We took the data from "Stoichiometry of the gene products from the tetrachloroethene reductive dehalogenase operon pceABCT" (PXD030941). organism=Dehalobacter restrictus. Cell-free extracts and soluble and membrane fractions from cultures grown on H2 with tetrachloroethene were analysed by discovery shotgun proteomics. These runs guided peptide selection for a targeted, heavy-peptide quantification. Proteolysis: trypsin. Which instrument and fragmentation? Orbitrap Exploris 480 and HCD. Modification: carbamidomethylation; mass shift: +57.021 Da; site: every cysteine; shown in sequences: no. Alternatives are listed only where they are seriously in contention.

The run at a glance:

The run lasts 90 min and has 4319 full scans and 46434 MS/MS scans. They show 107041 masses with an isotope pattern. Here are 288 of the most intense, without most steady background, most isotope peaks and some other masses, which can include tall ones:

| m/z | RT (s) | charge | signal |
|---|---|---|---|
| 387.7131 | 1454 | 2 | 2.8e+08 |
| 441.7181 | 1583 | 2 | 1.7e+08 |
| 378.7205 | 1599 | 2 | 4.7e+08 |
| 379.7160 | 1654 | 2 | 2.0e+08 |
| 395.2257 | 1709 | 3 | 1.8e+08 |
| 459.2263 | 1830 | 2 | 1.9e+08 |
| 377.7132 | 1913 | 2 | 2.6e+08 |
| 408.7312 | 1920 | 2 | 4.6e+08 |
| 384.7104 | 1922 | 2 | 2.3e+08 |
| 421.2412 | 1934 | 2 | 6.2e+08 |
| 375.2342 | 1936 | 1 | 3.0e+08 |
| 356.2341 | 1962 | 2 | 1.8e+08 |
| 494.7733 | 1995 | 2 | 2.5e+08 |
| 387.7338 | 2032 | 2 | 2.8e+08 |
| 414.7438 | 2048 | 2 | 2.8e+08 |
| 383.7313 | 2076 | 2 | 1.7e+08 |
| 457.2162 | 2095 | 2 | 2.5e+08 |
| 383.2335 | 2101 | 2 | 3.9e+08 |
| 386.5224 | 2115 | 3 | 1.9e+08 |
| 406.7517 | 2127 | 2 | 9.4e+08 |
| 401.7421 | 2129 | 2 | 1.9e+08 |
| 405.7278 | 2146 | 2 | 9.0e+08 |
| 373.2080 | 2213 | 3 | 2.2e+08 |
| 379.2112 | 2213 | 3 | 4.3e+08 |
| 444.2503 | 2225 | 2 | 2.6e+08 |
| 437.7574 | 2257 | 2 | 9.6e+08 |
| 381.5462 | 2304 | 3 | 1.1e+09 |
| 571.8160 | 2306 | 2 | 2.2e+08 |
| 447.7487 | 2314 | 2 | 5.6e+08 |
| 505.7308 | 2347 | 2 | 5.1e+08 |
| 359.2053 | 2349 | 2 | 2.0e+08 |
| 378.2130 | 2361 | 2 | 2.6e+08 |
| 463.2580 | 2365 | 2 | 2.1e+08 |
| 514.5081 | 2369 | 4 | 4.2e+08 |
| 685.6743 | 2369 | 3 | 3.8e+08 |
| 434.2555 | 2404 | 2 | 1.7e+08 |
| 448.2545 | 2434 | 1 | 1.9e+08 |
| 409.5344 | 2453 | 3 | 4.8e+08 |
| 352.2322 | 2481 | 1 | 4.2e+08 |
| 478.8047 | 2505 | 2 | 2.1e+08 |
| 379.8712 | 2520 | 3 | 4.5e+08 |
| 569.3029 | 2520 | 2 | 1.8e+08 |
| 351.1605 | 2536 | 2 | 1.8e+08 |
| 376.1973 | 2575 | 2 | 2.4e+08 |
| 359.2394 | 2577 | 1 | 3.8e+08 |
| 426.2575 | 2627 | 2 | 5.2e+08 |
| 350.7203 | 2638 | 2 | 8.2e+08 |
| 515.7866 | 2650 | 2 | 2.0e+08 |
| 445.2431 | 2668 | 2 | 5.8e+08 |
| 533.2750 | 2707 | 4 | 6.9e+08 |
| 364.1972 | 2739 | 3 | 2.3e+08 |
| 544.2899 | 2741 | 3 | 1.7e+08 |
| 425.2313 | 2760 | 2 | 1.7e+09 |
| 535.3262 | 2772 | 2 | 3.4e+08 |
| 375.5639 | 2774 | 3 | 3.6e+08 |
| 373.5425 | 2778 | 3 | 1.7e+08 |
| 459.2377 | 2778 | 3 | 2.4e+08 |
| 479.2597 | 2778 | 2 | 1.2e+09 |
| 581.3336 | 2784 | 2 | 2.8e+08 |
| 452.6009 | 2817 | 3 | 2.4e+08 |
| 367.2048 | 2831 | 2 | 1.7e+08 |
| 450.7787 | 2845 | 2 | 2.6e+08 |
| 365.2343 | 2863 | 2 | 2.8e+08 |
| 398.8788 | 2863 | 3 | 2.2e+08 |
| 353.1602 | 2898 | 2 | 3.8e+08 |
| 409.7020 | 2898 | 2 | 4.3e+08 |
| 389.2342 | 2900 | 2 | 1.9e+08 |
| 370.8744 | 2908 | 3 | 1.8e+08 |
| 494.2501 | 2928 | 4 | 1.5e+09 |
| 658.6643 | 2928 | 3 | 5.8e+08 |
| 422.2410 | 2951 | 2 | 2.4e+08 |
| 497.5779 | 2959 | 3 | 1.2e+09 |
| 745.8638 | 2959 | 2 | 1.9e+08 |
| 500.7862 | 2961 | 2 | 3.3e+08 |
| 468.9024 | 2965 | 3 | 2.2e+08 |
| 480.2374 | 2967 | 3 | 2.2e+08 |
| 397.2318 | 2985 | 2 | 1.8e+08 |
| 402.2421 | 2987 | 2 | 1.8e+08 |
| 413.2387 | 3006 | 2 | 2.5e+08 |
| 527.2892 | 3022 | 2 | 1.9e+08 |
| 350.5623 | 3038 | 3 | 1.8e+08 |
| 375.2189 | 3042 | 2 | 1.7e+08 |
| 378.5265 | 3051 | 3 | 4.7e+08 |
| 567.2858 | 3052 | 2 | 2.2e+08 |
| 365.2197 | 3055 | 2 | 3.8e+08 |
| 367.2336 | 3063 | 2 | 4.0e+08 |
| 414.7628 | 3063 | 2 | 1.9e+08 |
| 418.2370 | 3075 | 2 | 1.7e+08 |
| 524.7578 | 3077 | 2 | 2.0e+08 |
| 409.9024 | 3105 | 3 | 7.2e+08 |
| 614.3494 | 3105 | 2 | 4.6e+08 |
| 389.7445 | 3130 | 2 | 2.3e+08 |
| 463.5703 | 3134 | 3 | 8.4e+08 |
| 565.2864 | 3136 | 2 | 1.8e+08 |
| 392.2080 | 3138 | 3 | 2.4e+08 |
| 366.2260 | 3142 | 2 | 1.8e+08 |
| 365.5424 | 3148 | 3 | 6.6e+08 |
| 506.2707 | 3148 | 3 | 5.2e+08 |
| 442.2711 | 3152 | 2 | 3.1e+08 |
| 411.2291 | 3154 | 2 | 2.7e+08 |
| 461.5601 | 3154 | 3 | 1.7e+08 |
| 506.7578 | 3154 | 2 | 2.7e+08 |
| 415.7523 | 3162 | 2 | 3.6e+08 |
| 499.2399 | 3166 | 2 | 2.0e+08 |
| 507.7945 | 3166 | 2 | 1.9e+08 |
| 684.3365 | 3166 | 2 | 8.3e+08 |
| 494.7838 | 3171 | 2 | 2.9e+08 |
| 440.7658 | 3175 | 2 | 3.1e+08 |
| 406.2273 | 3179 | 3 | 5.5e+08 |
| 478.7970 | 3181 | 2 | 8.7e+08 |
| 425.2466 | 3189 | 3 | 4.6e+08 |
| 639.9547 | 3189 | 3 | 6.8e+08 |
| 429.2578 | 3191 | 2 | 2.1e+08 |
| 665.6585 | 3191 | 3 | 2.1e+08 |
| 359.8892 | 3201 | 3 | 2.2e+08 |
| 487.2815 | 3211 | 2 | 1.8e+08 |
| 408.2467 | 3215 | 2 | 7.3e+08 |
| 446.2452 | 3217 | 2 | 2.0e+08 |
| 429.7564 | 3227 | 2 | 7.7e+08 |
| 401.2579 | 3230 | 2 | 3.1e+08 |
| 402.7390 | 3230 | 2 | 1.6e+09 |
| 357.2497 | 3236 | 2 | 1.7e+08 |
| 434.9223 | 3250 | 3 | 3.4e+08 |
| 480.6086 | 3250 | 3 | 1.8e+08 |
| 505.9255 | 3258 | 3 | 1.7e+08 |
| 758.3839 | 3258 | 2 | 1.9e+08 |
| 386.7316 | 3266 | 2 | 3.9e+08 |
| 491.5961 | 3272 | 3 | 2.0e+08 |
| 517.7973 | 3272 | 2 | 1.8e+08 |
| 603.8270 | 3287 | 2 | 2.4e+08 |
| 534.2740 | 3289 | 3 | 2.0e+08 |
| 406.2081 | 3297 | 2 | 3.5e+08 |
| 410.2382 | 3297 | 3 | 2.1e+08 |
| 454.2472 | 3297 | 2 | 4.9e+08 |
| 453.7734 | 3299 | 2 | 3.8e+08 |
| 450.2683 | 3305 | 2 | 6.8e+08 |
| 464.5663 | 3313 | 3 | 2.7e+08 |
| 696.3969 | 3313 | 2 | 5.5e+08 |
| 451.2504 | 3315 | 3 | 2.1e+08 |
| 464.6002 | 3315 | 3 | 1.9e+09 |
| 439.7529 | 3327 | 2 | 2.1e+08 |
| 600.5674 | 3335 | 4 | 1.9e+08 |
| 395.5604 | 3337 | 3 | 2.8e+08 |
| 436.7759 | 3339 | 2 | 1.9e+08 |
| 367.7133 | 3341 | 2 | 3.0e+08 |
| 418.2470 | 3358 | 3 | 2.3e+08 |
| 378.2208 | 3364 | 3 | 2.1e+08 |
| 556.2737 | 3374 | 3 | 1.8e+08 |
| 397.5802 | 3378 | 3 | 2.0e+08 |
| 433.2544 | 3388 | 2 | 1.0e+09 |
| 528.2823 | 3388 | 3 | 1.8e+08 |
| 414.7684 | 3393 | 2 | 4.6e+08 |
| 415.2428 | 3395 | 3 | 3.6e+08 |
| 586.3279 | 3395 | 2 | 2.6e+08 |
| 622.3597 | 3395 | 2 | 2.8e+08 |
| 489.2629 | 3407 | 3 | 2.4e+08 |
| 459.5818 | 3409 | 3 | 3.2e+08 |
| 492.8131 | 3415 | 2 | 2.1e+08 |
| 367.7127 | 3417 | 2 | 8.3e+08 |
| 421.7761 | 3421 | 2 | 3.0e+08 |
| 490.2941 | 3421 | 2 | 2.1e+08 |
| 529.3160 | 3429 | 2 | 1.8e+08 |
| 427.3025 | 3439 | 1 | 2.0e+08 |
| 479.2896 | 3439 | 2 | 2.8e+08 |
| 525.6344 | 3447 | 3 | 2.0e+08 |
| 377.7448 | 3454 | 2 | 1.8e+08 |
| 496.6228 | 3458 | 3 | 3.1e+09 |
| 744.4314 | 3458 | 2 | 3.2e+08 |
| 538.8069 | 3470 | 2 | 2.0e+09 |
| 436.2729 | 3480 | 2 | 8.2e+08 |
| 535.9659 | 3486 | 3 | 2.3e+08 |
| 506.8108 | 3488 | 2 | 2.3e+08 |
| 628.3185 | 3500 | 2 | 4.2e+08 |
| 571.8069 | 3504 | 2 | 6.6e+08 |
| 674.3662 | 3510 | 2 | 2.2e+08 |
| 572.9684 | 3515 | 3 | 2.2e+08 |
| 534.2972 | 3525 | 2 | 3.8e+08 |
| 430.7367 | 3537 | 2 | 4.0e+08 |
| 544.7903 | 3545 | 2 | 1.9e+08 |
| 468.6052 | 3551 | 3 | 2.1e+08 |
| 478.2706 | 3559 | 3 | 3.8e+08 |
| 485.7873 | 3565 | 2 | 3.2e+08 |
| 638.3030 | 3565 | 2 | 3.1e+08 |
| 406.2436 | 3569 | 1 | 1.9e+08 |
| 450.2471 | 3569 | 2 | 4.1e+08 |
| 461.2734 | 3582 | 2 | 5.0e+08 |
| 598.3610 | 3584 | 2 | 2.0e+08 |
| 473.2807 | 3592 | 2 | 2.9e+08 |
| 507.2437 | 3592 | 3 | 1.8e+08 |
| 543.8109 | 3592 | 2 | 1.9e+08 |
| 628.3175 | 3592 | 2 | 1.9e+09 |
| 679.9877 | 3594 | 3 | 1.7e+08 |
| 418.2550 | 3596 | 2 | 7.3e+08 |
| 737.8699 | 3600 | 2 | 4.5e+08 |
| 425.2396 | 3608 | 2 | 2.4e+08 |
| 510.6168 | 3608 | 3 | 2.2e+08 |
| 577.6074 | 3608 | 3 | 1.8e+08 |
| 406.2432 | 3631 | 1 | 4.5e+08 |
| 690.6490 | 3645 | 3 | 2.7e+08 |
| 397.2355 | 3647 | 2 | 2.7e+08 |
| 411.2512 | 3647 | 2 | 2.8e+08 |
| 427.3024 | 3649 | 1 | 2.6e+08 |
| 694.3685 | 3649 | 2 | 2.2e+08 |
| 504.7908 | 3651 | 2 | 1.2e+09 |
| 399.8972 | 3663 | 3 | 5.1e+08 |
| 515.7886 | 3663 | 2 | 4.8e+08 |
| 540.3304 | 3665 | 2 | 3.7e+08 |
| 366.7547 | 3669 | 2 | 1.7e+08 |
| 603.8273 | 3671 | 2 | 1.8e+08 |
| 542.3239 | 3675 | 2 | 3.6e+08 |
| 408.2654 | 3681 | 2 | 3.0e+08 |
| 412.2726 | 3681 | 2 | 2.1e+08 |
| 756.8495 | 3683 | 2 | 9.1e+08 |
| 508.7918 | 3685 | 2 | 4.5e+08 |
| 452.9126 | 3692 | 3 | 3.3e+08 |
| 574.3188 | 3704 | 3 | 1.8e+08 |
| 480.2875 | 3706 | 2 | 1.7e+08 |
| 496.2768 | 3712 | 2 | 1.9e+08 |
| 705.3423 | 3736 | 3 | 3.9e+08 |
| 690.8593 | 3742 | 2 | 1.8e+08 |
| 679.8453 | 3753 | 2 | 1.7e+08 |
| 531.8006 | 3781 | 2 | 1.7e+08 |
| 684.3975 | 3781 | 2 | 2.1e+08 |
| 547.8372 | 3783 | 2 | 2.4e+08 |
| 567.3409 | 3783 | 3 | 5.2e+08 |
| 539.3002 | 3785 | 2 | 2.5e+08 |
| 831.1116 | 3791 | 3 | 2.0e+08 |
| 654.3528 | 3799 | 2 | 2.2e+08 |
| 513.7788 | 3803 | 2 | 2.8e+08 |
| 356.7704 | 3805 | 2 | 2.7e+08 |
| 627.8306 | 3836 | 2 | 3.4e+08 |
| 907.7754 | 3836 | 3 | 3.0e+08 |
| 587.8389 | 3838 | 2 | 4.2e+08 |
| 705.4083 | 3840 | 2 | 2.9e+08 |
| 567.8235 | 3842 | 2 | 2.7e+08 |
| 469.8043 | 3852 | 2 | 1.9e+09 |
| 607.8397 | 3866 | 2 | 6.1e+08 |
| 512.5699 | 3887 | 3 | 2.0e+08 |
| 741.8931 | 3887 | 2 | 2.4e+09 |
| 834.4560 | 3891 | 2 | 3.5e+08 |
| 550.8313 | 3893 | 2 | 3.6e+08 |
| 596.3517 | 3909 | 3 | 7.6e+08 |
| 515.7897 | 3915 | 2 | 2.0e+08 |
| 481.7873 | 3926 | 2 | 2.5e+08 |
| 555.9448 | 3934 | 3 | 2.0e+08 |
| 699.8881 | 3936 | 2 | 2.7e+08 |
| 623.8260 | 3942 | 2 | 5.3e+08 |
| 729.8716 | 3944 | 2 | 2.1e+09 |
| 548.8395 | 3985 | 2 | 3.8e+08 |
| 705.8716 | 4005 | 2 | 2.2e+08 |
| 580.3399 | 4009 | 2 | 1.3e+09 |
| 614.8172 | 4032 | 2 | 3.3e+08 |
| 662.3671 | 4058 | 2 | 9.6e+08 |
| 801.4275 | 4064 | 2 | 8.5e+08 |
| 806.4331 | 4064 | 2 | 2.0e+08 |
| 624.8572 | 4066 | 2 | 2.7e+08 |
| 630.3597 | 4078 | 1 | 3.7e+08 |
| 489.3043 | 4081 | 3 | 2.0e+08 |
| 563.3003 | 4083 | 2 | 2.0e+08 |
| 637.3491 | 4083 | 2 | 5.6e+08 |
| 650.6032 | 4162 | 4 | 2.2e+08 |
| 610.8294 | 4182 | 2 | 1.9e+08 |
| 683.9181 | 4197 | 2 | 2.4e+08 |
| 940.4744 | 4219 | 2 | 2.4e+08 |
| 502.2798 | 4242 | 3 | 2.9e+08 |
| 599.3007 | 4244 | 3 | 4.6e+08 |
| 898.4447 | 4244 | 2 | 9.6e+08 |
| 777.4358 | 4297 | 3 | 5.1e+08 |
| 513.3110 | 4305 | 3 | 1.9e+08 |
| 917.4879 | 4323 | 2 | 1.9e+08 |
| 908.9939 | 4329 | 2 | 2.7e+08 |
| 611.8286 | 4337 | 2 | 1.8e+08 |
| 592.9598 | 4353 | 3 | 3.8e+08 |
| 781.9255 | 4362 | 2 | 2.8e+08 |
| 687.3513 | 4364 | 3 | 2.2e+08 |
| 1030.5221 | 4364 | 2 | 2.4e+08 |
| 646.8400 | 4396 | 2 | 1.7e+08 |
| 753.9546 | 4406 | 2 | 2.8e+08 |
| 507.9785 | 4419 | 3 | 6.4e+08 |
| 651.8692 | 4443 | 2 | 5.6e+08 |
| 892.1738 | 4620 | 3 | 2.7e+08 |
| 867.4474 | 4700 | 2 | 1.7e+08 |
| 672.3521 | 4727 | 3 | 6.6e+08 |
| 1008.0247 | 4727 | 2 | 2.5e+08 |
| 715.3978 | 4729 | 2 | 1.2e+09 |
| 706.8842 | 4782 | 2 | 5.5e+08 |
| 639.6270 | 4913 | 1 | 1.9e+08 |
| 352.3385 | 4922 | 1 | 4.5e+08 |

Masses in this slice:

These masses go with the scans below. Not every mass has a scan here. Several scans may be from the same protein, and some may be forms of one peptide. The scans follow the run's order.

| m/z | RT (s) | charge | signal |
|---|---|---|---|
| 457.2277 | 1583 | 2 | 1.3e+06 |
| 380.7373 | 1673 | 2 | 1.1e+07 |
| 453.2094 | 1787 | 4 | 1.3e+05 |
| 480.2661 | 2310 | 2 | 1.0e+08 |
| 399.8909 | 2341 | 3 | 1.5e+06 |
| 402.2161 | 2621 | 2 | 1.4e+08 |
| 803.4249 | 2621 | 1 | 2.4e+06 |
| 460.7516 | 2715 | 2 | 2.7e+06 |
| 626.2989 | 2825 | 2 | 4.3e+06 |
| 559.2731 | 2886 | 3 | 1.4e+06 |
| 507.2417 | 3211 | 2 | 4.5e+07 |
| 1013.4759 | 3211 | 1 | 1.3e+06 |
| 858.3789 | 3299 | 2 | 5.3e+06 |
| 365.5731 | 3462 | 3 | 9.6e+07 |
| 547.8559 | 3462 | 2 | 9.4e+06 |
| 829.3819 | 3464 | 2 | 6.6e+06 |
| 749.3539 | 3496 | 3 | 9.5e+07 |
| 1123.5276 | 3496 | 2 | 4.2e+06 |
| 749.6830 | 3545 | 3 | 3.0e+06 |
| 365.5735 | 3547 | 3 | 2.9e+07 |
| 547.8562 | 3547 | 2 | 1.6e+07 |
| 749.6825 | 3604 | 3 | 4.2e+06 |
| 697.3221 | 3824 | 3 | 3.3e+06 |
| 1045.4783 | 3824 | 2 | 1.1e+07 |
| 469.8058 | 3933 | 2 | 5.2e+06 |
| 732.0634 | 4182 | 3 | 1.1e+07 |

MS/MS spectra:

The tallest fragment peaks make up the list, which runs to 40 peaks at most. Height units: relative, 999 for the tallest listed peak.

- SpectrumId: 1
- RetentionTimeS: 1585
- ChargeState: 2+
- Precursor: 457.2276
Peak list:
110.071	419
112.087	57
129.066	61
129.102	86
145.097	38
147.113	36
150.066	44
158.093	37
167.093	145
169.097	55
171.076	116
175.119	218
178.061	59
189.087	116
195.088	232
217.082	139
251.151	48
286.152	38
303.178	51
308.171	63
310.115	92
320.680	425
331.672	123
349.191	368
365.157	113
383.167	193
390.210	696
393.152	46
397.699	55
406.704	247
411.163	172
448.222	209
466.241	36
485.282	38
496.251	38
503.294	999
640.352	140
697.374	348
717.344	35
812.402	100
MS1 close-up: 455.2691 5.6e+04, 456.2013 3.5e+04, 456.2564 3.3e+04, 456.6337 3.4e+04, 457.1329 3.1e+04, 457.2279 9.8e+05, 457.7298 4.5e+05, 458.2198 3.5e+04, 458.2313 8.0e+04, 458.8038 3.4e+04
Peak identities: 110.071 is Imm-H, 112.087 is Imm-R-NH3, 158.093 is y1-NH3, 167.093 is internal GH-CO, 175.119 is y1, 189.087 is a2, 195.088 is internal GH, 217.082 is b2, 251.151 is internal HL, 286.152 is y2-NH3, 303.178 is y2, 308.171 is internal GHL, 310.115 is internal DGH, 320.680 is y5^2, 349.191 is y6^2, 383.167 is a4, 390.210 is y3, 393.152 is b4-H2O, 397.699 is y7-H2O^2, 406.704 is y7^2, 411.163 is b4, 448.222 is parent-H2O^2, 466.241 is internal HLSQ, 485.282 is y4-H2O, 503.294 is y4, 640.352 is y5, 697.374 is y6, 812.402 is y7
Putative IDs: {"TDGHLSQR": "firm"}
From: Cell division protein SepF (sepF, A0A857DLB3)

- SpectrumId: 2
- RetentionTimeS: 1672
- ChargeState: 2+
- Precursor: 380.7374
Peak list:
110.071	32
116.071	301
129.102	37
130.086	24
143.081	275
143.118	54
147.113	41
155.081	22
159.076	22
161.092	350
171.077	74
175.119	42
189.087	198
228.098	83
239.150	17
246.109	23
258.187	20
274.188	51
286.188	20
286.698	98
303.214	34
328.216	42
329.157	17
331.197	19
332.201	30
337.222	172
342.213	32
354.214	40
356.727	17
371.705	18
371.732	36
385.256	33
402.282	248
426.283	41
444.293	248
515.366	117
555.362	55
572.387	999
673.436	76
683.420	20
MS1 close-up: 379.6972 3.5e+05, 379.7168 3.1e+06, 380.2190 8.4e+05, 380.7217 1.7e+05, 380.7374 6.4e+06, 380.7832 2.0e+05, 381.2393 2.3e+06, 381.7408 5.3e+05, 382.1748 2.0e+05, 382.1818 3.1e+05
Peak identities: 129.102 is y1-H2O, 130.086 is y1-NH3, 147.113 is y1, 159.076 is internal TG, 161.092 is a2, 171.077 is b2-H2O, 189.087 is b2, 228.098 is b3-H2O, 246.109 is b3, 258.187 is y4^2, 286.188 is y2-NH3, 286.698 is y5^2, 303.214 is y2, 328.216 is y6-H2O^2, 337.222 is y6^2, 371.732 is parent-H2O^2, 385.256 is y3-NH3, 402.282 is y3, 426.283 is internal GIVR, 515.366 is y4, 555.362 is y5-NH3, 572.387 is y5, 673.436 is y6
Putative IDs: {"STGIVRK": "firm"}
From: AbrB/MazE/SpoVT family DNA-binding domain-containing protein (GQ588_00875, A0A857DGF9)

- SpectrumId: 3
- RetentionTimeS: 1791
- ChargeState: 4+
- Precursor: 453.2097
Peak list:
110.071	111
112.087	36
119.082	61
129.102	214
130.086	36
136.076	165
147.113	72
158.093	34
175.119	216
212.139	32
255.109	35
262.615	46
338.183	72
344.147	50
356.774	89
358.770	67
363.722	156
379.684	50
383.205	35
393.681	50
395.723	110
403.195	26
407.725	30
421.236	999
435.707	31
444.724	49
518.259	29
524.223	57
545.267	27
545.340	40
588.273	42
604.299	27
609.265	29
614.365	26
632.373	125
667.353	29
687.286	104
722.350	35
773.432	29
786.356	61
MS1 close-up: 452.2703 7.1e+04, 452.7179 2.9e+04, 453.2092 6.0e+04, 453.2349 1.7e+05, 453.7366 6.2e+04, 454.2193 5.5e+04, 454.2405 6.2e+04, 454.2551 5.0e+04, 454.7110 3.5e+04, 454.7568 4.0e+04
Peak identities: none made
Putative IDs: unknown

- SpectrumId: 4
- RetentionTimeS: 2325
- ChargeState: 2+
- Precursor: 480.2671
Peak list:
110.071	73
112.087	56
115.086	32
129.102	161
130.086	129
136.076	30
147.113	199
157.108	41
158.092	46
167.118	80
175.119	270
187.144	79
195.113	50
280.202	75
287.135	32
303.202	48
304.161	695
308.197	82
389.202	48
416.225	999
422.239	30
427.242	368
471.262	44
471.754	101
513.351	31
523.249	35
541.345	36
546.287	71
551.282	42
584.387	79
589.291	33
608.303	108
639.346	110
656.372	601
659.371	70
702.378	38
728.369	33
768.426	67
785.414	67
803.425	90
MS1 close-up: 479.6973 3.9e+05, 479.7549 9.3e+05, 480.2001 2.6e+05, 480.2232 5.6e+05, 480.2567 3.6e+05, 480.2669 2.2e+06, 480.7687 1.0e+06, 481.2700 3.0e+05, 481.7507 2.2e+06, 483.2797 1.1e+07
Peak identities: 112.087 is Imm-R-NH3, 157.108 is y1-H2O, 158.092 is y1-NH3, 175.119 is y1, 287.135 is y2-NH3, 304.161 is y2, 471.262 is parent-H2O^2, 471.754 is parent-NH3^2, 513.351 is a5, 541.345 is b5, 589.291 is y5, 639.346 is b6-NH3, 656.372 is b6, 702.378 is y6, 785.414 is b7, 803.425 is y7
Putative IDs: {"RTLGIDER": "firm"}
From: AbrB/MazE/SpoVT family DNA-binding domain-containing protein (GQ588_00875, A0A857DGF9)

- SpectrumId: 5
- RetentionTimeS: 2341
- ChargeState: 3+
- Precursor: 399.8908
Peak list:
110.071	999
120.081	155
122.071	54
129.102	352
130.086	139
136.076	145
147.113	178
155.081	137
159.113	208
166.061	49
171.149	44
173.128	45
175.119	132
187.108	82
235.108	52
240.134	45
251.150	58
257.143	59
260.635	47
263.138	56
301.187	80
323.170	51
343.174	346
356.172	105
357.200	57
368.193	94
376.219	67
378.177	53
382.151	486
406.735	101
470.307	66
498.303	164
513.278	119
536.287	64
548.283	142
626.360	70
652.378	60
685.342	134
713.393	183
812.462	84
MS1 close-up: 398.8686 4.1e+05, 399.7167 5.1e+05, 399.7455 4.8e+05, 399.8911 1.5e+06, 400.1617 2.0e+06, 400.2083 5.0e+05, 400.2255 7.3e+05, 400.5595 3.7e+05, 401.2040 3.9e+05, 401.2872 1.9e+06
Peak identities: 110.071 is Imm-H, 129.102 is y1-H2O, 130.086 is y1-NH3, 147.113 is y1, 257.143 is y4^2, 357.200 is y6^2, 368.193 is b4-H2O, 376.219 is y3, 406.735 is y7^2, 513.278 is y4, 626.360 is y5, 713.393 is y6, 812.462 is y7
Putative IDs: {"QASVVSIHTQK": "firm"}
From: Cell division protein SepF (sepF, A0A857DLB3)

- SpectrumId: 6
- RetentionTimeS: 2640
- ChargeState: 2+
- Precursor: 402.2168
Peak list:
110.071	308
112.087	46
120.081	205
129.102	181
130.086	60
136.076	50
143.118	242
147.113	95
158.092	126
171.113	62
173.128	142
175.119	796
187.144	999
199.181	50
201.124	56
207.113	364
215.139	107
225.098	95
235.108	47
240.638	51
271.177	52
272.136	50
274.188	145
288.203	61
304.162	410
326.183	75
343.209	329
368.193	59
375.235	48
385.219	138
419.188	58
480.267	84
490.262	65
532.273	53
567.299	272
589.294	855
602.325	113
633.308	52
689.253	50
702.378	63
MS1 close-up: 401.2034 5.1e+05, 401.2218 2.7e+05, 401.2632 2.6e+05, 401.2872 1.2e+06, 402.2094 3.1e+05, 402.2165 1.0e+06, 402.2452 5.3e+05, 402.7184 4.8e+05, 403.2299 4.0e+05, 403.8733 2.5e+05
Against scan 4, this peptide measures about 156.10 Da lighter. Shared peaks include scan 4's y1, y2, y5 and y6.
Peak identities: 112.087 is Imm-R-NH3, 143.118 is internal LG-CO, 158.092 is y1-NH3, 171.113 is internal LG, 175.119 is y1, 187.144 is a2, 215.139 is b2, 304.162 is y2, 419.188 is y3, 532.273 is y4, 589.294 is y5, 702.378 is y6
Putative IDs: {"TLGIDER": "firm"}
From: AbrB/MazE/SpoVT family DNA-binding domain-containing protein (GQ588_00875, A0A857DGF9)

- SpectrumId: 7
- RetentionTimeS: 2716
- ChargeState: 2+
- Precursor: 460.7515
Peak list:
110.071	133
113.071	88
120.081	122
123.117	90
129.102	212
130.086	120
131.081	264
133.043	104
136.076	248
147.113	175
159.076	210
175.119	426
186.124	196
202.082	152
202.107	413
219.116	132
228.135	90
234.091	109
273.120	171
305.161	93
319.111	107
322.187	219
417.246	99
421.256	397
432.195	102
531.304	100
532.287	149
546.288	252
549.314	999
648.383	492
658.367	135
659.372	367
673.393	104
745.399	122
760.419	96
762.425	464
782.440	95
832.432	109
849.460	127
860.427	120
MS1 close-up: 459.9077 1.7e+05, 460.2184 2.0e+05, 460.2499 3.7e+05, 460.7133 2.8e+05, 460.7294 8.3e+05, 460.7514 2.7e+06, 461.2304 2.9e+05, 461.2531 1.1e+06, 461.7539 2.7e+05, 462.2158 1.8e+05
Peak identities: 120.081 is Imm-F, 131.081 is a2, 159.076 is b2, 175.119 is y1, 202.082 is internal SN, 228.135 is internal VQ, 273.120 is b3, 305.161 is y2-NH3, 322.187 is y2, 421.256 is y3, 531.304 is y4-H2O, 532.287 is y4-NH3, 549.314 is y4, 648.383 is y5, 745.399 is y6-NH3, 762.425 is y6, 832.432 is y7-NH3, 849.460 is y7
Putative IDs: {"ASNVQVFR": "firm"}
From: AbrB/MazE/SpoVT family DNA-binding domain-containing protein (GQ588_00875, A0A857DGF9)

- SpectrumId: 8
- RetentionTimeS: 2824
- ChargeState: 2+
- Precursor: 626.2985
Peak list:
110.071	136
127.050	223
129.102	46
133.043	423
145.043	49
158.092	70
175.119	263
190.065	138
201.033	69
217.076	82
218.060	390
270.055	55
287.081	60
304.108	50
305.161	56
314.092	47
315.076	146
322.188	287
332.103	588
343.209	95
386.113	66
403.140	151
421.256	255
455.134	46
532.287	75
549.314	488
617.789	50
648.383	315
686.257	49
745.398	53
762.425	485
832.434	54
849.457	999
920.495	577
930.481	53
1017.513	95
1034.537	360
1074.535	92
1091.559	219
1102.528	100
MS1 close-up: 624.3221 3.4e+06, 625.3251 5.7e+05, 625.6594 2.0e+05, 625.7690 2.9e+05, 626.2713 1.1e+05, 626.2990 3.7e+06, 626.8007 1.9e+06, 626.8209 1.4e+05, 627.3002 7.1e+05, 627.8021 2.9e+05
Relative to scan 7, the neutral mass is about 331.09 Da heavier. The peaks in common include that scan's y1, y2, y3, y4, y5, y6 and y7.
Peak identities: 133.043 is a1, 158.092 is y1-NH3, 175.119 is y1, 190.065 is a2, 218.060 is b2, 304.108 is a3, 305.161 is y2-NH3, 314.092 is b3-H2O, 315.076 is b3-NH3, 322.188 is y2, 332.103 is b3, 386.113 is b4-NH3, 403.140 is b4, 421.256 is y3, 532.287 is y4-NH3, 549.314 is y4, 617.789 is parent-NH3^2, 648.383 is y5, 686.257 is b7-NH3, 745.398 is y6-NH3, 762.425 is y6, 832.434 is y7-NH3, 849.457 is y7, 920.495 is y8, 1017.513 is y9-NH3, 1034.537 is y9, 1074.535 is y10-NH3, 1091.559 is y10
Putative IDs: {"CGNASNVQVFR": "firm"}
From: AbrB/MazE/SpoVT family DNA-binding domain-containing protein (GQ588_00875, A0A857DGF9)

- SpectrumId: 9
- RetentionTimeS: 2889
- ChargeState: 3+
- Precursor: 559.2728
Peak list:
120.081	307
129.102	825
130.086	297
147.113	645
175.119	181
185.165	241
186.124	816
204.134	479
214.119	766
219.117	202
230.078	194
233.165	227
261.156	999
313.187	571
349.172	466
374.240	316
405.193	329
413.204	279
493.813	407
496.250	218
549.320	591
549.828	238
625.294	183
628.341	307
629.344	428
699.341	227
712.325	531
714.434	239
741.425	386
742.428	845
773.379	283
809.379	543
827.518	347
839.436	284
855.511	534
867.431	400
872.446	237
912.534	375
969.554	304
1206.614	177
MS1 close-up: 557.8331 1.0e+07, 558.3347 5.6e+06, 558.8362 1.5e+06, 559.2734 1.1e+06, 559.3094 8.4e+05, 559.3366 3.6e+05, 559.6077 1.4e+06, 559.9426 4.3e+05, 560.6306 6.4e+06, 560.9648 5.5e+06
Peak identities: 120.081 is Imm-F, 175.119 is y1, 230.078 is b2, 405.193 is y7^2, 496.250 is y4, 625.294 is y5, 699.341 is b6, 712.325 is y6, 809.379 is y7, 839.436 is a8, 867.431 is b8
Putative IDs: {"DNALREPAPSESFSR": "firm"}
From: Cell division protein SepF (sepF, A0A857DLB3)
Further peaks fit a co-eluting peptide: ERGATILLGGK (2+), giving 147.113 is y1, 204.134 is y2, 261.156 is y3, 374.240 is y4, 628.341 is b6, 741.425 is b7

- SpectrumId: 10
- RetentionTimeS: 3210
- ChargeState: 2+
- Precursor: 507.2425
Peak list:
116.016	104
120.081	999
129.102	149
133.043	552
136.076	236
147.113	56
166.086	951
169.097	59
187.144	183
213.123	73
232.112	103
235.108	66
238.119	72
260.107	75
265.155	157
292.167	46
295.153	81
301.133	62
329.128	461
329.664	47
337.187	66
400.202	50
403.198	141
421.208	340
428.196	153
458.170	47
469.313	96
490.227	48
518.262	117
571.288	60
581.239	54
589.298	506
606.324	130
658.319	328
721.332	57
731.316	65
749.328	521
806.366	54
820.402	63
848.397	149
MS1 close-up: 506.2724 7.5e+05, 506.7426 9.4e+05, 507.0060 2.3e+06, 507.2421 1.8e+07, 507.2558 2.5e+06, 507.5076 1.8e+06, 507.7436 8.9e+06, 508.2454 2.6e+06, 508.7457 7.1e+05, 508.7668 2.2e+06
Peak identities: 120.081 is Imm-F, 133.043 is Imm-C(cam), 136.076 is Imm-Y, 166.086 is y1, 169.097 is internal PA, 232.112 is internal CV-CO, 260.107 is internal CV, 265.155 is y2, 292.167 is b2, 295.153 is b5^2, 329.128 is internal PAC, 403.198 is b3-H2O, 421.208 is b3, 428.196 is internal PACV, 458.170 is internal EPAC, 518.262 is b4, 571.288 is b5-H2O, 589.298 is b5, 721.332 is a6, 731.316 is b6-H2O, 749.328 is b6, 820.402 is a7, 848.397 is b7
Putative IDs: {"KYEPACVF": "firm"}
From: AbrB/MazE/SpoVT family DNA-binding domain-containing protein (GQ588_00875, A0A857DGF9)

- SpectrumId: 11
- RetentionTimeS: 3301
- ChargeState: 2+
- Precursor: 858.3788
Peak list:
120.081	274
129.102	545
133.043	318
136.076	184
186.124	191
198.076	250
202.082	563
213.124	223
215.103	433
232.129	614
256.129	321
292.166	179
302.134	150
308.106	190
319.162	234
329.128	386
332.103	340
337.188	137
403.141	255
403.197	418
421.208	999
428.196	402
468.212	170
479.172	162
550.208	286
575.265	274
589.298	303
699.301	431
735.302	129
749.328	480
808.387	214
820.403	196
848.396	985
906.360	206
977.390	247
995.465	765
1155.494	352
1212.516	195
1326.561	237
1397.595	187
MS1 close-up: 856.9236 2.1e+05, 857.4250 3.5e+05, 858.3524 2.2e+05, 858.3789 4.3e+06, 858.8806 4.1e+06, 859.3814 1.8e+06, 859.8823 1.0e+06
Against scan 10, the neutral mass is about 702.27 Da heavier. The peaks in common include that scan's b2, b3, b5, b6 and b7.
Peak identities: 120.081 is Imm-F, 133.043 is Imm-C(cam), 136.076 is Imm-Y, 202.082 is internal SN, 215.103 is y2-NH3, 232.129 is y2, 292.166 is b2, 302.134 is y3-NH3, 308.106 is internal FC, 319.162 is y3, 329.128 is internal PAC, 332.103 is internal CGN, 403.141 is internal CGNA, 403.197 is b3-H2O, 421.208 is b3, 428.196 is internal PACV, 479.172 is internal FCGN, 575.265 is internal PACVF, 589.298 is b5, 699.301 is b12^2, 749.328 is b6, 820.403 is a7, 848.396 is b7, 995.465 is b8, 1155.494 is b9, 1212.516 is b10, 1326.561 is b11, 1397.595 is b12
Putative IDs: {"KYEPACVFCGNASNV": "firm"}
From: AbrB/MazE/SpoVT family DNA-binding domain-containing protein (GQ588_00875, A0A857DGF9)

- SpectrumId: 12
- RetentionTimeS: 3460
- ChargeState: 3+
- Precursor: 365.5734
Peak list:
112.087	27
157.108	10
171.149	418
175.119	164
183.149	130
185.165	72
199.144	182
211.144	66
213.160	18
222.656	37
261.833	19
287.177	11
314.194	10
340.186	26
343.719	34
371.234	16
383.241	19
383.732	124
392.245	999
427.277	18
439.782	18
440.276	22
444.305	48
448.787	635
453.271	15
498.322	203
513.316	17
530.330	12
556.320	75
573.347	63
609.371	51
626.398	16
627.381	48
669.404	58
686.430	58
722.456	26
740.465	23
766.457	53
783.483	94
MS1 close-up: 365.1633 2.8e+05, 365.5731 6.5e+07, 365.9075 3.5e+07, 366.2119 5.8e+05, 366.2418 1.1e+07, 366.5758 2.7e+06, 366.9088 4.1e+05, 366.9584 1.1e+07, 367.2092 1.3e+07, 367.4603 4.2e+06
Peak identities: 112.087 is Imm-R-NH3, 157.108 is y1-H2O, 171.149 is a2, 175.119 is y1, 183.149 is internal LP-CO, 185.165 is internal VL-CO, 199.144 is b2, 211.144 is internal LP, 213.160 is internal VL, 222.656 is y3^2, 261.833 is y6^3, 287.177 is y4^2, 314.194 is y2-NH3, 340.186 is internal PIE, 343.719 is y5^2, 383.241 is y6-H2O^2, 383.732 is y6-NH3^2, 392.245 is y6^2, 427.277 is y3-NH3, 439.782 is y7-H2O^2, 440.276 is y7-NH3^2, 444.305 is y3, 448.787 is y7^2, 453.271 is internal LPIE, 498.322 is y8^2, 556.320 is y4-NH3, 573.347 is y4, 609.371 is internal PIELR, 669.404 is y5-NH3, 686.430 is y5, 766.457 is y6-NH3, 783.483 is y6
Putative IDs: {"VVLPIELRR": "firm"}
From: AbrB/MazE/SpoVT family DNA-binding domain-containing protein (GQ588_00875, A0A857DGF9)

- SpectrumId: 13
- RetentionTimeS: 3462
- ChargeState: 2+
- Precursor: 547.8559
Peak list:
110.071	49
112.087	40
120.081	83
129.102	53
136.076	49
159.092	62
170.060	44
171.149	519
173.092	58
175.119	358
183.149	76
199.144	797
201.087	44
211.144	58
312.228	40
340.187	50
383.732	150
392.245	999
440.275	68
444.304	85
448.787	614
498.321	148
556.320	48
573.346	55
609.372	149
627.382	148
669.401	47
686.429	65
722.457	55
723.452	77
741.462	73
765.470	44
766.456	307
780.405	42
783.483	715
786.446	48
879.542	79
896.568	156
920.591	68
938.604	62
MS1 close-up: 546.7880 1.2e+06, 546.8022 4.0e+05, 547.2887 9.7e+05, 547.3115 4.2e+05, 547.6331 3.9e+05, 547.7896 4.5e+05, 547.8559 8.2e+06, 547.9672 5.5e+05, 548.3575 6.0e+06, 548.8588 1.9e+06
The same neutral mass as scan 12, in a different charge state and at about the same time. Recurring here: that scan's y1, y3, y4, y5, y6, y6^2, y7^2 and y8^2.
Peak identities: 112.087 is Imm-R-NH3, 171.149 is a2, 175.119 is y1, 183.149 is internal LP-CO, 199.144 is b2, 211.144 is internal LP, 312.228 is b3, 340.187 is internal PIE, 383.732 is y6-NH3^2, 392.245 is y6^2, 440.275 is y7-NH3^2, 444.304 is y3, 448.787 is y7^2, 498.321 is y8^2, 556.320 is y4-NH3, 573.346 is y4, 609.372 is internal PIELR, 669.401 is y5-NH3, 686.429 is y5, 765.470 is y6-H2O, 766.456 is y6-NH3, 783.483 is y6, 879.542 is y7-NH3, 896.568 is y7, 920.591 is b8
Putative IDs: {"VVLPIELRR": "firm"}
From: AbrB/MazE/SpoVT family DNA-binding domain-containing protein (GQ588_00875, A0A857DGF9)

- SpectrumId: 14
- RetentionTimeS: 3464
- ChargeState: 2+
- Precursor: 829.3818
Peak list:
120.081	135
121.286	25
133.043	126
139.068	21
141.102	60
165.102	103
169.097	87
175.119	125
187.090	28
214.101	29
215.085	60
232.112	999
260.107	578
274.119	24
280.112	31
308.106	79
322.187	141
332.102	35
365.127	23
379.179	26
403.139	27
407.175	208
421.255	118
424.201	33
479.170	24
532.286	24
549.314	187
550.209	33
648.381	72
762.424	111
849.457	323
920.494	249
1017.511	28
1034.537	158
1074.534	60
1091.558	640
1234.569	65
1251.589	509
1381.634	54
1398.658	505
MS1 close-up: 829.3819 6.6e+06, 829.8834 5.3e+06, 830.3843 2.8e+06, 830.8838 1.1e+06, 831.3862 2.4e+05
Relative to scan 8, the neutral mass is about 406.17 Da heavier. The peaks in common include scan 8's y3, y4, y5, y6, y7, y8, y9 and y10.
Peak identities: 120.081 is Imm-F, 133.043 is a1, 175.119 is y1, 232.112 is a2, 260.107 is b2, 280.112 is internal FC-CO, 308.106 is internal FC, 322.187 is y2, 332.102 is internal CGN, 365.127 is internal FCG, 379.179 is a3, 403.139 is internal CGNA, 407.175 is b3, 421.255 is y3, 479.170 is internal FCGN, 532.286 is y4-NH3, 549.314 is y4, 648.381 is y5, 762.424 is y6, 849.457 is y7, 920.494 is y8, 1017.511 is y9-NH3, 1034.537 is y9, 1074.534 is y10-NH3, 1091.558 is y10, 1234.569 is y11-NH3, 1251.589 is y11, 1381.634 is y12-NH3, 1398.658 is y12
Putative IDs: {"CVFCGNASNVQVFR": "firm"}
From: AbrB/MazE/SpoVT family DNA-binding domain-containing protein (GQ588_00875, A0A857DGF9)

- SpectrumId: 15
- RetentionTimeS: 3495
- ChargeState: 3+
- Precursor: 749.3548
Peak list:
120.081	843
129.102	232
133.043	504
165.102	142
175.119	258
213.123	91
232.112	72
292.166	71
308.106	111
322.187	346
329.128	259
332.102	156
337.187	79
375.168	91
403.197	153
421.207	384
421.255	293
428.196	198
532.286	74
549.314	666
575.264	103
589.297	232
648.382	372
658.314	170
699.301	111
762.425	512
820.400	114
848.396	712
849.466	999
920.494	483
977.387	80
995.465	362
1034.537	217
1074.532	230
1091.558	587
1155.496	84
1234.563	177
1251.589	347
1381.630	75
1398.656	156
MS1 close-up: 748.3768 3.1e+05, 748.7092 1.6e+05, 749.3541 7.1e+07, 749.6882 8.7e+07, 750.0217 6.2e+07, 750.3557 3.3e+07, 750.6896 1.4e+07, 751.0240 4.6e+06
Relative to scan 11, the neutral mass is about 530.30 Da heavier. Recurring here: that scan's b2, b3, b5, b7, b8, b9 and b12^2. Shifted by that mass: that scan's y2 to 762.425 (y6 here).
Peak identities: 120.081 is Imm-F, 133.043 is Imm-C(cam), 175.119 is y1, 292.166 is b2, 308.106 is internal FC, 322.187 is y2, 329.128 is internal PAC, 332.102 is internal CGN, 375.168 is b6^2, 403.197 is b3-H2O, 421.207 is b3, 421.255 is y3, 428.196 is internal PACV, 532.286 is y4-NH3, 549.314 is y4, 575.264 is internal PACVF, 589.297 is b5, 648.382 is y5, 699.301 is b12^2, 762.425 is y6, 820.400 is a7, 848.396 is b7, 920.494 is y8, 995.465 is b8, 1034.537 is y9, 1074.532 is y10-NH3, 1091.558 is y10, 1155.496 is b9, 1234.563 is y11-NH3, 1251.589 is y11, 1381.630 is y12-NH3, 1398.656 is y12
Putative IDs: {"KYEPACVFCGNASNVQVFR": "firm"}
From: AbrB/MazE/SpoVT family DNA-binding domain-containing protein (GQ588_00875, A0A857DGF9)

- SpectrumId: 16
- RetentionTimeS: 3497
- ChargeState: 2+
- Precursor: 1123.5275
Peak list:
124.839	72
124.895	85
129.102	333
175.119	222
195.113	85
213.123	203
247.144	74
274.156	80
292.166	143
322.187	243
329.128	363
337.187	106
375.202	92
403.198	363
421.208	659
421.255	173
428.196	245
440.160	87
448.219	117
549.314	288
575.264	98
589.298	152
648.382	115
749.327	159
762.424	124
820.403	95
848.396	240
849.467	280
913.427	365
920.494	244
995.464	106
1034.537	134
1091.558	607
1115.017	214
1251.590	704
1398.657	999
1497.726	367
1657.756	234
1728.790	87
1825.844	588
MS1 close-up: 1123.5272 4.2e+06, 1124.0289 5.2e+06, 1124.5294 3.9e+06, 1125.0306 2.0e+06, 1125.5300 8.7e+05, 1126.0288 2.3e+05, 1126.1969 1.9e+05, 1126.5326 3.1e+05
The same neutral mass as scan 15, at another charge and at about the same time. Recurring here: scan 15's y4, y5, y6, y8, y9, y10, y11 and y12.
Peak identities: 175.119 is y1, 247.144 is internal VF, 274.156 is b2-H2O, 292.166 is b2, 322.187 is y2, 329.128 is internal PAC, 375.202 is internal QVF, 403.198 is b3-H2O, 421.208 is b3, 421.255 is y3, 428.196 is internal PACV, 549.314 is y4, 575.264 is internal PACVF, 589.298 is b5, 648.382 is y5, 749.327 is b6, 762.424 is y6, 820.403 is a7, 848.396 is b7, 913.427 is y16^2, 920.494 is y8, 995.464 is b8, 1034.537 is y9, 1091.558 is y10, 1115.017 is parent-NH3^2, 1251.590 is y11, 1398.657 is y12, 1497.726 is y13, 1657.756 is y14, 1728.790 is y15, 1825.844 is y16
Putative IDs: {"KYEPACVFCGNASNVQVFR": "firm"}
From: AbrB/MazE/SpoVT family DNA-binding domain-containing protein (GQ588_00875, A0A857DGF9)

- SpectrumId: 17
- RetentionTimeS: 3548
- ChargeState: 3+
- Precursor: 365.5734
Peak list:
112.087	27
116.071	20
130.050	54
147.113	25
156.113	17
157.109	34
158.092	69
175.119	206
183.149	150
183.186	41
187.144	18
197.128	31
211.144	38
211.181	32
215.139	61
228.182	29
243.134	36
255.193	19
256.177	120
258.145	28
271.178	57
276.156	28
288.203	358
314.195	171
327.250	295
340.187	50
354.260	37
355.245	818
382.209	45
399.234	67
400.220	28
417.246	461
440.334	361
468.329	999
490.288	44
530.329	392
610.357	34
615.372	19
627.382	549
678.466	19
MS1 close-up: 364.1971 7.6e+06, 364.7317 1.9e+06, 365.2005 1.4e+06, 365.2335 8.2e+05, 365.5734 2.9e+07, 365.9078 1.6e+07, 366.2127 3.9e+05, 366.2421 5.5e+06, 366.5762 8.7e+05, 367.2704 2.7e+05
Peak identities: 112.087 is Imm-R-NH3, 157.109 is y1-H2O, 158.092 is y1-NH3, 175.119 is y1, 183.149 is internal LP-CO, 211.144 is internal LP, 215.139 is internal IE-CO, 228.182 is a2, 243.134 is internal IE, 256.177 is b2, 271.178 is y2-NH3, 288.203 is y2, 314.195 is y5^2, 327.250 is a3, 340.187 is internal PIE, 355.245 is b3, 399.234 is y3-H2O, 400.220 is y3-NH3, 417.246 is y3, 440.334 is a4, 468.329 is b4, 530.329 is y4, 610.357 is y5-NH3, 627.382 is y5, 678.466 is b6
Putative IDs: {"RVVLPIELR": "firm"}
From: AbrB/MazE/SpoVT family DNA-binding domain-containing protein (GQ588_00875, A0A857DGF9)

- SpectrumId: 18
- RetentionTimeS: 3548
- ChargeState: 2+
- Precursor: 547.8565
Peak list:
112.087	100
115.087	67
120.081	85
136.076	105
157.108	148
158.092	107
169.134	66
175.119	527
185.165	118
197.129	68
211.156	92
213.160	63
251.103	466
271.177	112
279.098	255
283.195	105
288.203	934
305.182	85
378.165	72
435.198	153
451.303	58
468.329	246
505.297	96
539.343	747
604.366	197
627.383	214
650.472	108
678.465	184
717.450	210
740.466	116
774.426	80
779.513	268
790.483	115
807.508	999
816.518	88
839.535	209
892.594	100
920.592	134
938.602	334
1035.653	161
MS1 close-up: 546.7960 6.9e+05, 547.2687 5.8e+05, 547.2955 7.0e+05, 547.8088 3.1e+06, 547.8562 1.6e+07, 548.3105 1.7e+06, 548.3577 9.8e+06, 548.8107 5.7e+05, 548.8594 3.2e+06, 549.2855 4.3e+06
Same neutral mass as scan 17, in a different charge state and at about the same time. The peaks in common include scan 17's b4, b6, y1, y2 and y5.
Peak identities: 112.087 is Imm-R-NH3, 157.108 is y1-H2O, 158.092 is y1-NH3, 175.119 is y1, 185.165 is internal VL-CO, 213.160 is internal VL, 271.177 is y2-NH3, 283.195 is b5^2, 288.203 is y2, 451.303 is b4-NH3, 468.329 is b4, 539.343 is parent-NH3^2, 627.383 is y5, 650.472 is a6, 678.465 is b6, 740.466 is y6, 779.513 is a7, 790.483 is b7-NH3, 807.508 is b7, 839.535 is y7, 892.594 is a8, 920.592 is b8, 938.602 is y8
Putative IDs: {"RVVLPIELR": "firm"}
From: AbrB/MazE/SpoVT family DNA-binding domain-containing protein (GQ588_00875, A0A857DGF9)

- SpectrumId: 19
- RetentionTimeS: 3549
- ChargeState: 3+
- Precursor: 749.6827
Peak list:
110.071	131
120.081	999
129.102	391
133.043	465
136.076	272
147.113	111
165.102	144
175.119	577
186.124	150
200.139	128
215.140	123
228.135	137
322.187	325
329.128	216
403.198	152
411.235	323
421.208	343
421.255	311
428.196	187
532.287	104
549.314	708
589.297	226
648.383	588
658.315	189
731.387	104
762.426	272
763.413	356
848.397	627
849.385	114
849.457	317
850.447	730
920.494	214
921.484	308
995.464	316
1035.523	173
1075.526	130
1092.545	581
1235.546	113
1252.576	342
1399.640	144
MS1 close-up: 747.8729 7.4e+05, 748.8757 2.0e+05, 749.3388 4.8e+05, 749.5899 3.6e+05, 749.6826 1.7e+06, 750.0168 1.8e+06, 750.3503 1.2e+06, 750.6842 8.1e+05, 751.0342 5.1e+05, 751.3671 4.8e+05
Against scan 15, this peptide measures about 0.98 Da heavier. The peaks in common include that scan's b5, b7, b8, y1, y2, y3, y4 and y5. Moved by the same mass: scan 15's y6 to 763.413, y8 to 921.484, y9 to 1035.523, y10 to 1092.545, y11 to 1252.576.
Peak identities: 120.081 is Imm-F, 133.043 is Imm-C(cam), 136.076 is Imm-Y, 175.119 is y1, 200.139 is internal VQ-CO, 228.135 is internal VQ, 322.187 is y2, 329.128 is internal PAC, 403.198 is b3-H2O, 421.208 is b3, 421.255 is y3, 428.196 is internal PACV, 532.287 is y4-NH3, 549.314 is y4, 589.297 is b5, 648.383 is y5, 763.413 is y6, 848.397 is b7, 850.447 is y7, 921.484 is y8, 995.464 is b8, 1035.523 is y9, 1075.526 is y10-NH3, 1092.545 is y10, 1235.546 is y11-NH3, 1252.576 is y11, 1399.640 is y12
Putative IDs: {"KYEPACVFCGNASN[Deamidated]VQVFR": "fair", "KYEPACVFCGN[Deamidated]ASNVQVFR": "speculative"}
The site of the modification is ambiguous.
From: AbrB/MazE/SpoVT family DNA-binding domain-containing protein (GQ588_00875, A0A857DGF9)

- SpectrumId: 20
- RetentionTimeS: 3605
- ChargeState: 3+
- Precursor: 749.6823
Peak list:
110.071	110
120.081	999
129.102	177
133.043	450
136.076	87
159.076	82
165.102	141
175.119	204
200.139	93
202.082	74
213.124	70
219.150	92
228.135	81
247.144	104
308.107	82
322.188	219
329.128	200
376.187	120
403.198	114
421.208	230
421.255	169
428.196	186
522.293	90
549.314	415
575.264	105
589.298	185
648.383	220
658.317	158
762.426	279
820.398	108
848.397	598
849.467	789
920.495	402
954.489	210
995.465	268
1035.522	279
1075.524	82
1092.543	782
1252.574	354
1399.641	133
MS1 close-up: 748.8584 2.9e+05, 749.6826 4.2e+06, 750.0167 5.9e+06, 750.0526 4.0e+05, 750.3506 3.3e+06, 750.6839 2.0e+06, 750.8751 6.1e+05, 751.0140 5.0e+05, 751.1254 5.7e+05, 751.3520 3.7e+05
Against scan 15, the neutral mass is about 0.98 Da heavier. Shared peaks include that scan's b8, y1, y2, y3, y4, y5, y6 and y8. Shifted by that mass: that scan's y9 to 1035.522, y10 to 1092.543, y11 to 1252.574, y12 to 1399.641.
Peak identities: 120.081 is Imm-F, 133.043 is Imm-C(cam), 136.076 is Imm-Y, 159.076 is internal AS, 175.119 is y1, 200.139 is internal VQ-CO, 202.082 is internal SN, 219.150 is internal VF-CO, 228.135 is internal VQ, 247.144 is internal VF, 308.107 is internal FC, 322.188 is y2, 329.128 is internal PAC, 403.198 is b3-H2O, 421.208 is b3, 421.255 is y3, 428.196 is internal PACV, 549.314 is y4, 575.264 is internal PACVF, 589.298 is b5, 648.383 is y5, 762.426 is y6, 820.398 is a7, 848.397 is b7, 920.495 is y8, 995.465 is b8, 1035.522 is y9, 1075.524 is y10-NH3, 1092.543 is y10, 1252.574 is y11, 1399.641 is y12
Putative IDs: {"KYEPACVFCGN[Deamidated]ASNVQVFR": "firm"}
From: AbrB/MazE/SpoVT family DNA-binding domain-containing protein (GQ588_00875, A0A857DGF9)

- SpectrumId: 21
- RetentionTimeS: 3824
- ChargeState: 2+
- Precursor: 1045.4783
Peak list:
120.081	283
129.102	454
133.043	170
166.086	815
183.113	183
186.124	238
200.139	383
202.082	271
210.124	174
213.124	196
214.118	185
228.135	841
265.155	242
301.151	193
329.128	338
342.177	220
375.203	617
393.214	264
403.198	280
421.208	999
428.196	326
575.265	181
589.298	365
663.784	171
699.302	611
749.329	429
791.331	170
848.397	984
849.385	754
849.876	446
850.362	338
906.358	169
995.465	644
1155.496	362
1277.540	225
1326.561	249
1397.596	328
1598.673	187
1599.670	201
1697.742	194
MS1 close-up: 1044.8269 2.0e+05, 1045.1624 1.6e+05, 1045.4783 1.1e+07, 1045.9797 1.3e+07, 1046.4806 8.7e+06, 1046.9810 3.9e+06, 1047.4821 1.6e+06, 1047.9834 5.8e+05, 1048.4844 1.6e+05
Against scan 16, the neutral mass is about 156.10 Da lighter. Shared peaks include scan 16's b3, b5, b6, b7 and b8. Moved by the same mass: scan 16's y2 to 166.086 (y1 here), y3 to 265.155 (y2 here), y4 to 393.214 (y3 here).
Peak identities: 120.081 is Imm-F, 133.043 is Imm-C(cam), 166.086 is y1, 186.124 is internal NV-CO, 200.139 is internal VQ-CO, 202.082 is internal SN, 214.118 is internal NV, 228.135 is internal VQ, 265.155 is y2, 301.151 is internal SNV, 329.128 is internal PAC, 342.177 is internal NVQ, 375.203 is y3-H2O, 393.214 is y3, 403.198 is b3-H2O, 421.208 is b3, 428.196 is internal PACV, 575.265 is internal PACVF, 589.298 is b5, 663.784 is b11^2, 699.302 is b12^2, 749.329 is b6, 791.331 is b14-NH3^2, 848.397 is b7, 995.465 is b8, 1155.496 is b9, 1326.561 is b11, 1397.596 is b12, 1598.673 is b14, 1599.670 is b14 iso1, 1697.742 is b15
Putative IDs: {"KYEPACVFCGNASNVQVF": "firm"}
From: AbrB/MazE/SpoVT family DNA-binding domain-containing protein (GQ588_00875, A0A857DGF9)

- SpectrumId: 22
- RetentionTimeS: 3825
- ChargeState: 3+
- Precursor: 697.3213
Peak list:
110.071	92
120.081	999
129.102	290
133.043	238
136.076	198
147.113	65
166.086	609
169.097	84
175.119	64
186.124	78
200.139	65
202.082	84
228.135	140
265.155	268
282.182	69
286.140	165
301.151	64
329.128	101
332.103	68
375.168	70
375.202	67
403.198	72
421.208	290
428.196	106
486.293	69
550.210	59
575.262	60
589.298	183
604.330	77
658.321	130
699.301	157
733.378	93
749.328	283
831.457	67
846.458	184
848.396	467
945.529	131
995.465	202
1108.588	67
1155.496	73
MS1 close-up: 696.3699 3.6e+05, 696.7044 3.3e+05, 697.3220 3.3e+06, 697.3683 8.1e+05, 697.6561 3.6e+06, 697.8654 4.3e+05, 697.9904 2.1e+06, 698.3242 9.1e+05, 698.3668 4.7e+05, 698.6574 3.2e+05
Same neutral mass as scan 21, in a different charge state and at about the same time. Shared peaks include that scan's b5, b6, b7, b8, b9, b12^2, y1 and y2.
Peak identities: 120.081 is Imm-F, 133.043 is Imm-C(cam), 136.076 is Imm-Y, 166.086 is y1, 169.097 is internal PA, 200.139 is internal VQ-CO, 202.082 is internal SN, 228.135 is internal VQ, 265.155 is y2, 301.151 is internal SNV, 329.128 is internal PAC, 332.103 is internal CGN, 375.168 is b6^2, 375.202 is y3-H2O, 403.198 is b3-H2O, 421.208 is b3, 428.196 is internal PACV, 575.262 is internal PACVF, 589.298 is b5, 699.301 is b12^2, 749.328 is b6, 848.396 is b7, 995.465 is b8, 1155.496 is b9
Putative IDs: {"KYEPACVFCGNASNVQVF": "firm"}
From: AbrB/MazE/SpoVT family DNA-binding domain-containing protein (GQ588_00875, A0A857DGF9)

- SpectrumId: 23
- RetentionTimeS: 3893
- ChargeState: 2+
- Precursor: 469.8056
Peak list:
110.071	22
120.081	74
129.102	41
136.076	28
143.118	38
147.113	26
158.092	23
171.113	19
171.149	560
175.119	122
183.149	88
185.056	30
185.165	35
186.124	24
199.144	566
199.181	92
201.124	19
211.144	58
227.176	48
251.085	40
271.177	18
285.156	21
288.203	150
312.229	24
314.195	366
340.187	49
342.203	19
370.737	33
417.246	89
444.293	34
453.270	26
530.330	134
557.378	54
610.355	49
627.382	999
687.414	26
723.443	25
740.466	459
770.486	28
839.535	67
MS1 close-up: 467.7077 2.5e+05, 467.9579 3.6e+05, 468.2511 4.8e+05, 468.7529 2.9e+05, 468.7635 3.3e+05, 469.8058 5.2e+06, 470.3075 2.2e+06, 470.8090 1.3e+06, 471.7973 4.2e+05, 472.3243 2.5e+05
Against scan 13, this peptide measures about 156.10 Da lighter. The peaks in common include that scan's b2, b3 and y1. Shifted by that mass, divided by the ion's charge: that scan's y3 to 288.203 (y2 here), y4 to 417.246 (y3 here), y5 to 530.330 (y4 here), y6 to 627.382 (y5 here), y6^2 to 314.195 (y5^2 here).
Peak identities: 158.092 is y1-NH3, 171.149 is a2, 175.119 is y1, 183.149 is internal LP-CO, 199.144 is b2, 211.144 is internal LP, 271.177 is y2-NH3, 288.203 is y2, 312.229 is b3, 314.195 is y5^2, 340.187 is internal PIE, 370.737 is y6^2, 417.246 is y3, 453.270 is internal LPIE, 530.330 is y4, 610.355 is y5-NH3, 627.382 is y5, 723.443 is y6-NH3, 740.466 is y6, 839.535 is y7
Putative IDs: {"VVLPIELR": "firm"}
From: AbrB/MazE/SpoVT family DNA-binding domain-containing protein (GQ588_00875, A0A857DGF9)

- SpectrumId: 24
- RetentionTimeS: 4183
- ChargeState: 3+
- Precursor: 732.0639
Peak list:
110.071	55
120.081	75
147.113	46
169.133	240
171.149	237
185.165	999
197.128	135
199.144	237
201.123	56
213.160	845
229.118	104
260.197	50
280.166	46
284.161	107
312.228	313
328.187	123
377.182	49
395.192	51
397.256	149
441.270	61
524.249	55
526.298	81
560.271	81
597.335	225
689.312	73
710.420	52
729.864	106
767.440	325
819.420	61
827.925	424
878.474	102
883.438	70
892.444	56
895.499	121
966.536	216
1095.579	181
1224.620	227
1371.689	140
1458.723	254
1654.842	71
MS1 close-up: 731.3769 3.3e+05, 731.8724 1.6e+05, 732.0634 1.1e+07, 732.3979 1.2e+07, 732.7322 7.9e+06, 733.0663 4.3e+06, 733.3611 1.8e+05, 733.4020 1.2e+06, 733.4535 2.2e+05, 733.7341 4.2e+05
Peak identities: 110.071 is Imm-H, 120.081 is Imm-F, 147.113 is y1, 169.133 is internal PV-CO, 171.149 is internal VV-CO, 185.165 is a2, 197.128 is internal PV, 199.144 is internal VV, 201.123 is internal VE-CO, 213.160 is b2, 229.118 is internal VE, 260.197 is y2, 284.161 is internal PVS, 312.228 is b3, 328.187 is internal VVE, 397.256 is y3, 441.270 is internal IVVE, 526.298 is y4, 560.271 is internal PVSFE, 597.335 is y5, 689.312 is internal PVSFEE, 710.420 is y6, 729.864 is y13^2, 767.440 is y7, 827.925 is y15^2, 878.474 is y8-NH3, 883.438 is y16-H2O^2, 892.444 is y16^2, 895.499 is y8, 966.536 is y9, 1095.579 is y10, 1224.620 is y11, 1371.689 is y12, 1458.723 is y13, 1654.842 is y15
Putative IDs: {"VIVVEPVSFEEAQGIAEHLK": "firm"}
From: Cell division protein SepF (sepF, A0A857DLB3)

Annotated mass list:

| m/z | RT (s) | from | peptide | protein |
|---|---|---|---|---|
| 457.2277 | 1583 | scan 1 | TDGHLSQR | sepF |
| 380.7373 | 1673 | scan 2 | STGIVRK | AbrB/MazE/SpoVT family DNA-binding domain-containing protein (A0A857DGF9) |
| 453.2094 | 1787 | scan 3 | unassigned | - |
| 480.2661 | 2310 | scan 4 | RTLGIDER | AbrB/MazE/SpoVT family DNA-binding domain-containing protein (A0A857DGF9) |
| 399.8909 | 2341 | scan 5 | QASVVSIHTQK | sepF |
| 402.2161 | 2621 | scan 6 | TLGIDER | AbrB/MazE/SpoVT family DNA-binding domain-containing protein (A0A857DGF9) |
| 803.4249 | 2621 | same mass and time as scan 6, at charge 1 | TLGIDER | AbrB/MazE/SpoVT family DNA-binding domain-containing protein (A0A857DGF9) |
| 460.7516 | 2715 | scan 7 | ASNVQVFR | AbrB/MazE/SpoVT family DNA-binding domain-containing protein (A0A857DGF9) |
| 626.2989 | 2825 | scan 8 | CGNASNVQVFR | AbrB/MazE/SpoVT family DNA-binding domain-containing protein (A0A857DGF9) |
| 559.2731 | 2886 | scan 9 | DNALREPAPSESFSR | sepF |
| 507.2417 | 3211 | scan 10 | KYEPACVF | AbrB/MazE/SpoVT family DNA-binding domain-containing protein (A0A857DGF9) |
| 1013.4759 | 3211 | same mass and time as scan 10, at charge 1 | KYEPACVF | AbrB/MazE/SpoVT family DNA-binding domain-containing protein (A0A857DGF9) |
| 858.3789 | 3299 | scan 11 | KYEPACVFCGNASNV | AbrB/MazE/SpoVT family DNA-binding domain-containing protein (A0A857DGF9) |
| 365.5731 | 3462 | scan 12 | VVLPIELRR | AbrB/MazE/SpoVT family DNA-binding domain-containing protein (A0A857DGF9) |
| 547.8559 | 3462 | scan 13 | VVLPIELRR | AbrB/MazE/SpoVT family DNA-binding domain-containing protein (A0A857DGF9) |
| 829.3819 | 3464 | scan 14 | CVFCGNASNVQVFR | AbrB/MazE/SpoVT family DNA-binding domain-containing protein (A0A857DGF9) |
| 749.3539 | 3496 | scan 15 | KYEPACVFCGNASNVQVFR | AbrB/MazE/SpoVT family DNA-binding domain-containing protein (A0A857DGF9) |
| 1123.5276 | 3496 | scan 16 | KYEPACVFCGNASNVQVFR | AbrB/MazE/SpoVT family DNA-binding domain-containing protein (A0A857DGF9) |
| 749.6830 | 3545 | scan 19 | KYEPACVFCGNASN[Deamidated]VQVFR (site uncertain) | AbrB/MazE/SpoVT family DNA-binding domain-containing protein (A0A857DGF9) |
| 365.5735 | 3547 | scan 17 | RVVLPIELR | AbrB/MazE/SpoVT family DNA-binding domain-containing protein (A0A857DGF9) |
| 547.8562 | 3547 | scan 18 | RVVLPIELR | AbrB/MazE/SpoVT family DNA-binding domain-containing protein (A0A857DGF9) |
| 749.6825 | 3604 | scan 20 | KYEPACVFCGN[Deamidated]ASNVQVFR | AbrB/MazE/SpoVT family DNA-binding domain-containing protein (A0A857DGF9) |
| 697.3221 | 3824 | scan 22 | KYEPACVFCGNASNVQVF | AbrB/MazE/SpoVT family DNA-binding domain-containing protein (A0A857DGF9) |
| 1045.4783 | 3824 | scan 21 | KYEPACVFCGNASNVQVF | AbrB/MazE/SpoVT family DNA-binding domain-containing protein (A0A857DGF9) |
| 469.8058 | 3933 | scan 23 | VVLPIELR | AbrB/MazE/SpoVT family DNA-binding domain-containing protein (A0A857DGF9) |
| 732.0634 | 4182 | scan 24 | VIVVEPVSFEEAQGIAEHLK | sepF |

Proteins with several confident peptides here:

- Scans 1, 5, 9 and 24: 4 peptides of Cell division protein SepF (sepF, A0A857DLB3). These scans cover residues 44-58, 70-80, 84-103 and 115-122 of its 175 residues.
- Scans 2, 4, 6, 7, 8, 10, 11, 12, 13, 14, 15, 16, 17, 18, 19, 20, 21, 22 and 23: 13 peptides of AbrB/MazE/SpoVT family DNA-binding domain-containing protein (GQ588_00875, A0A857DGF9). These scans cover residues 3-9, 15-31 and 47-65 of its 88 residues.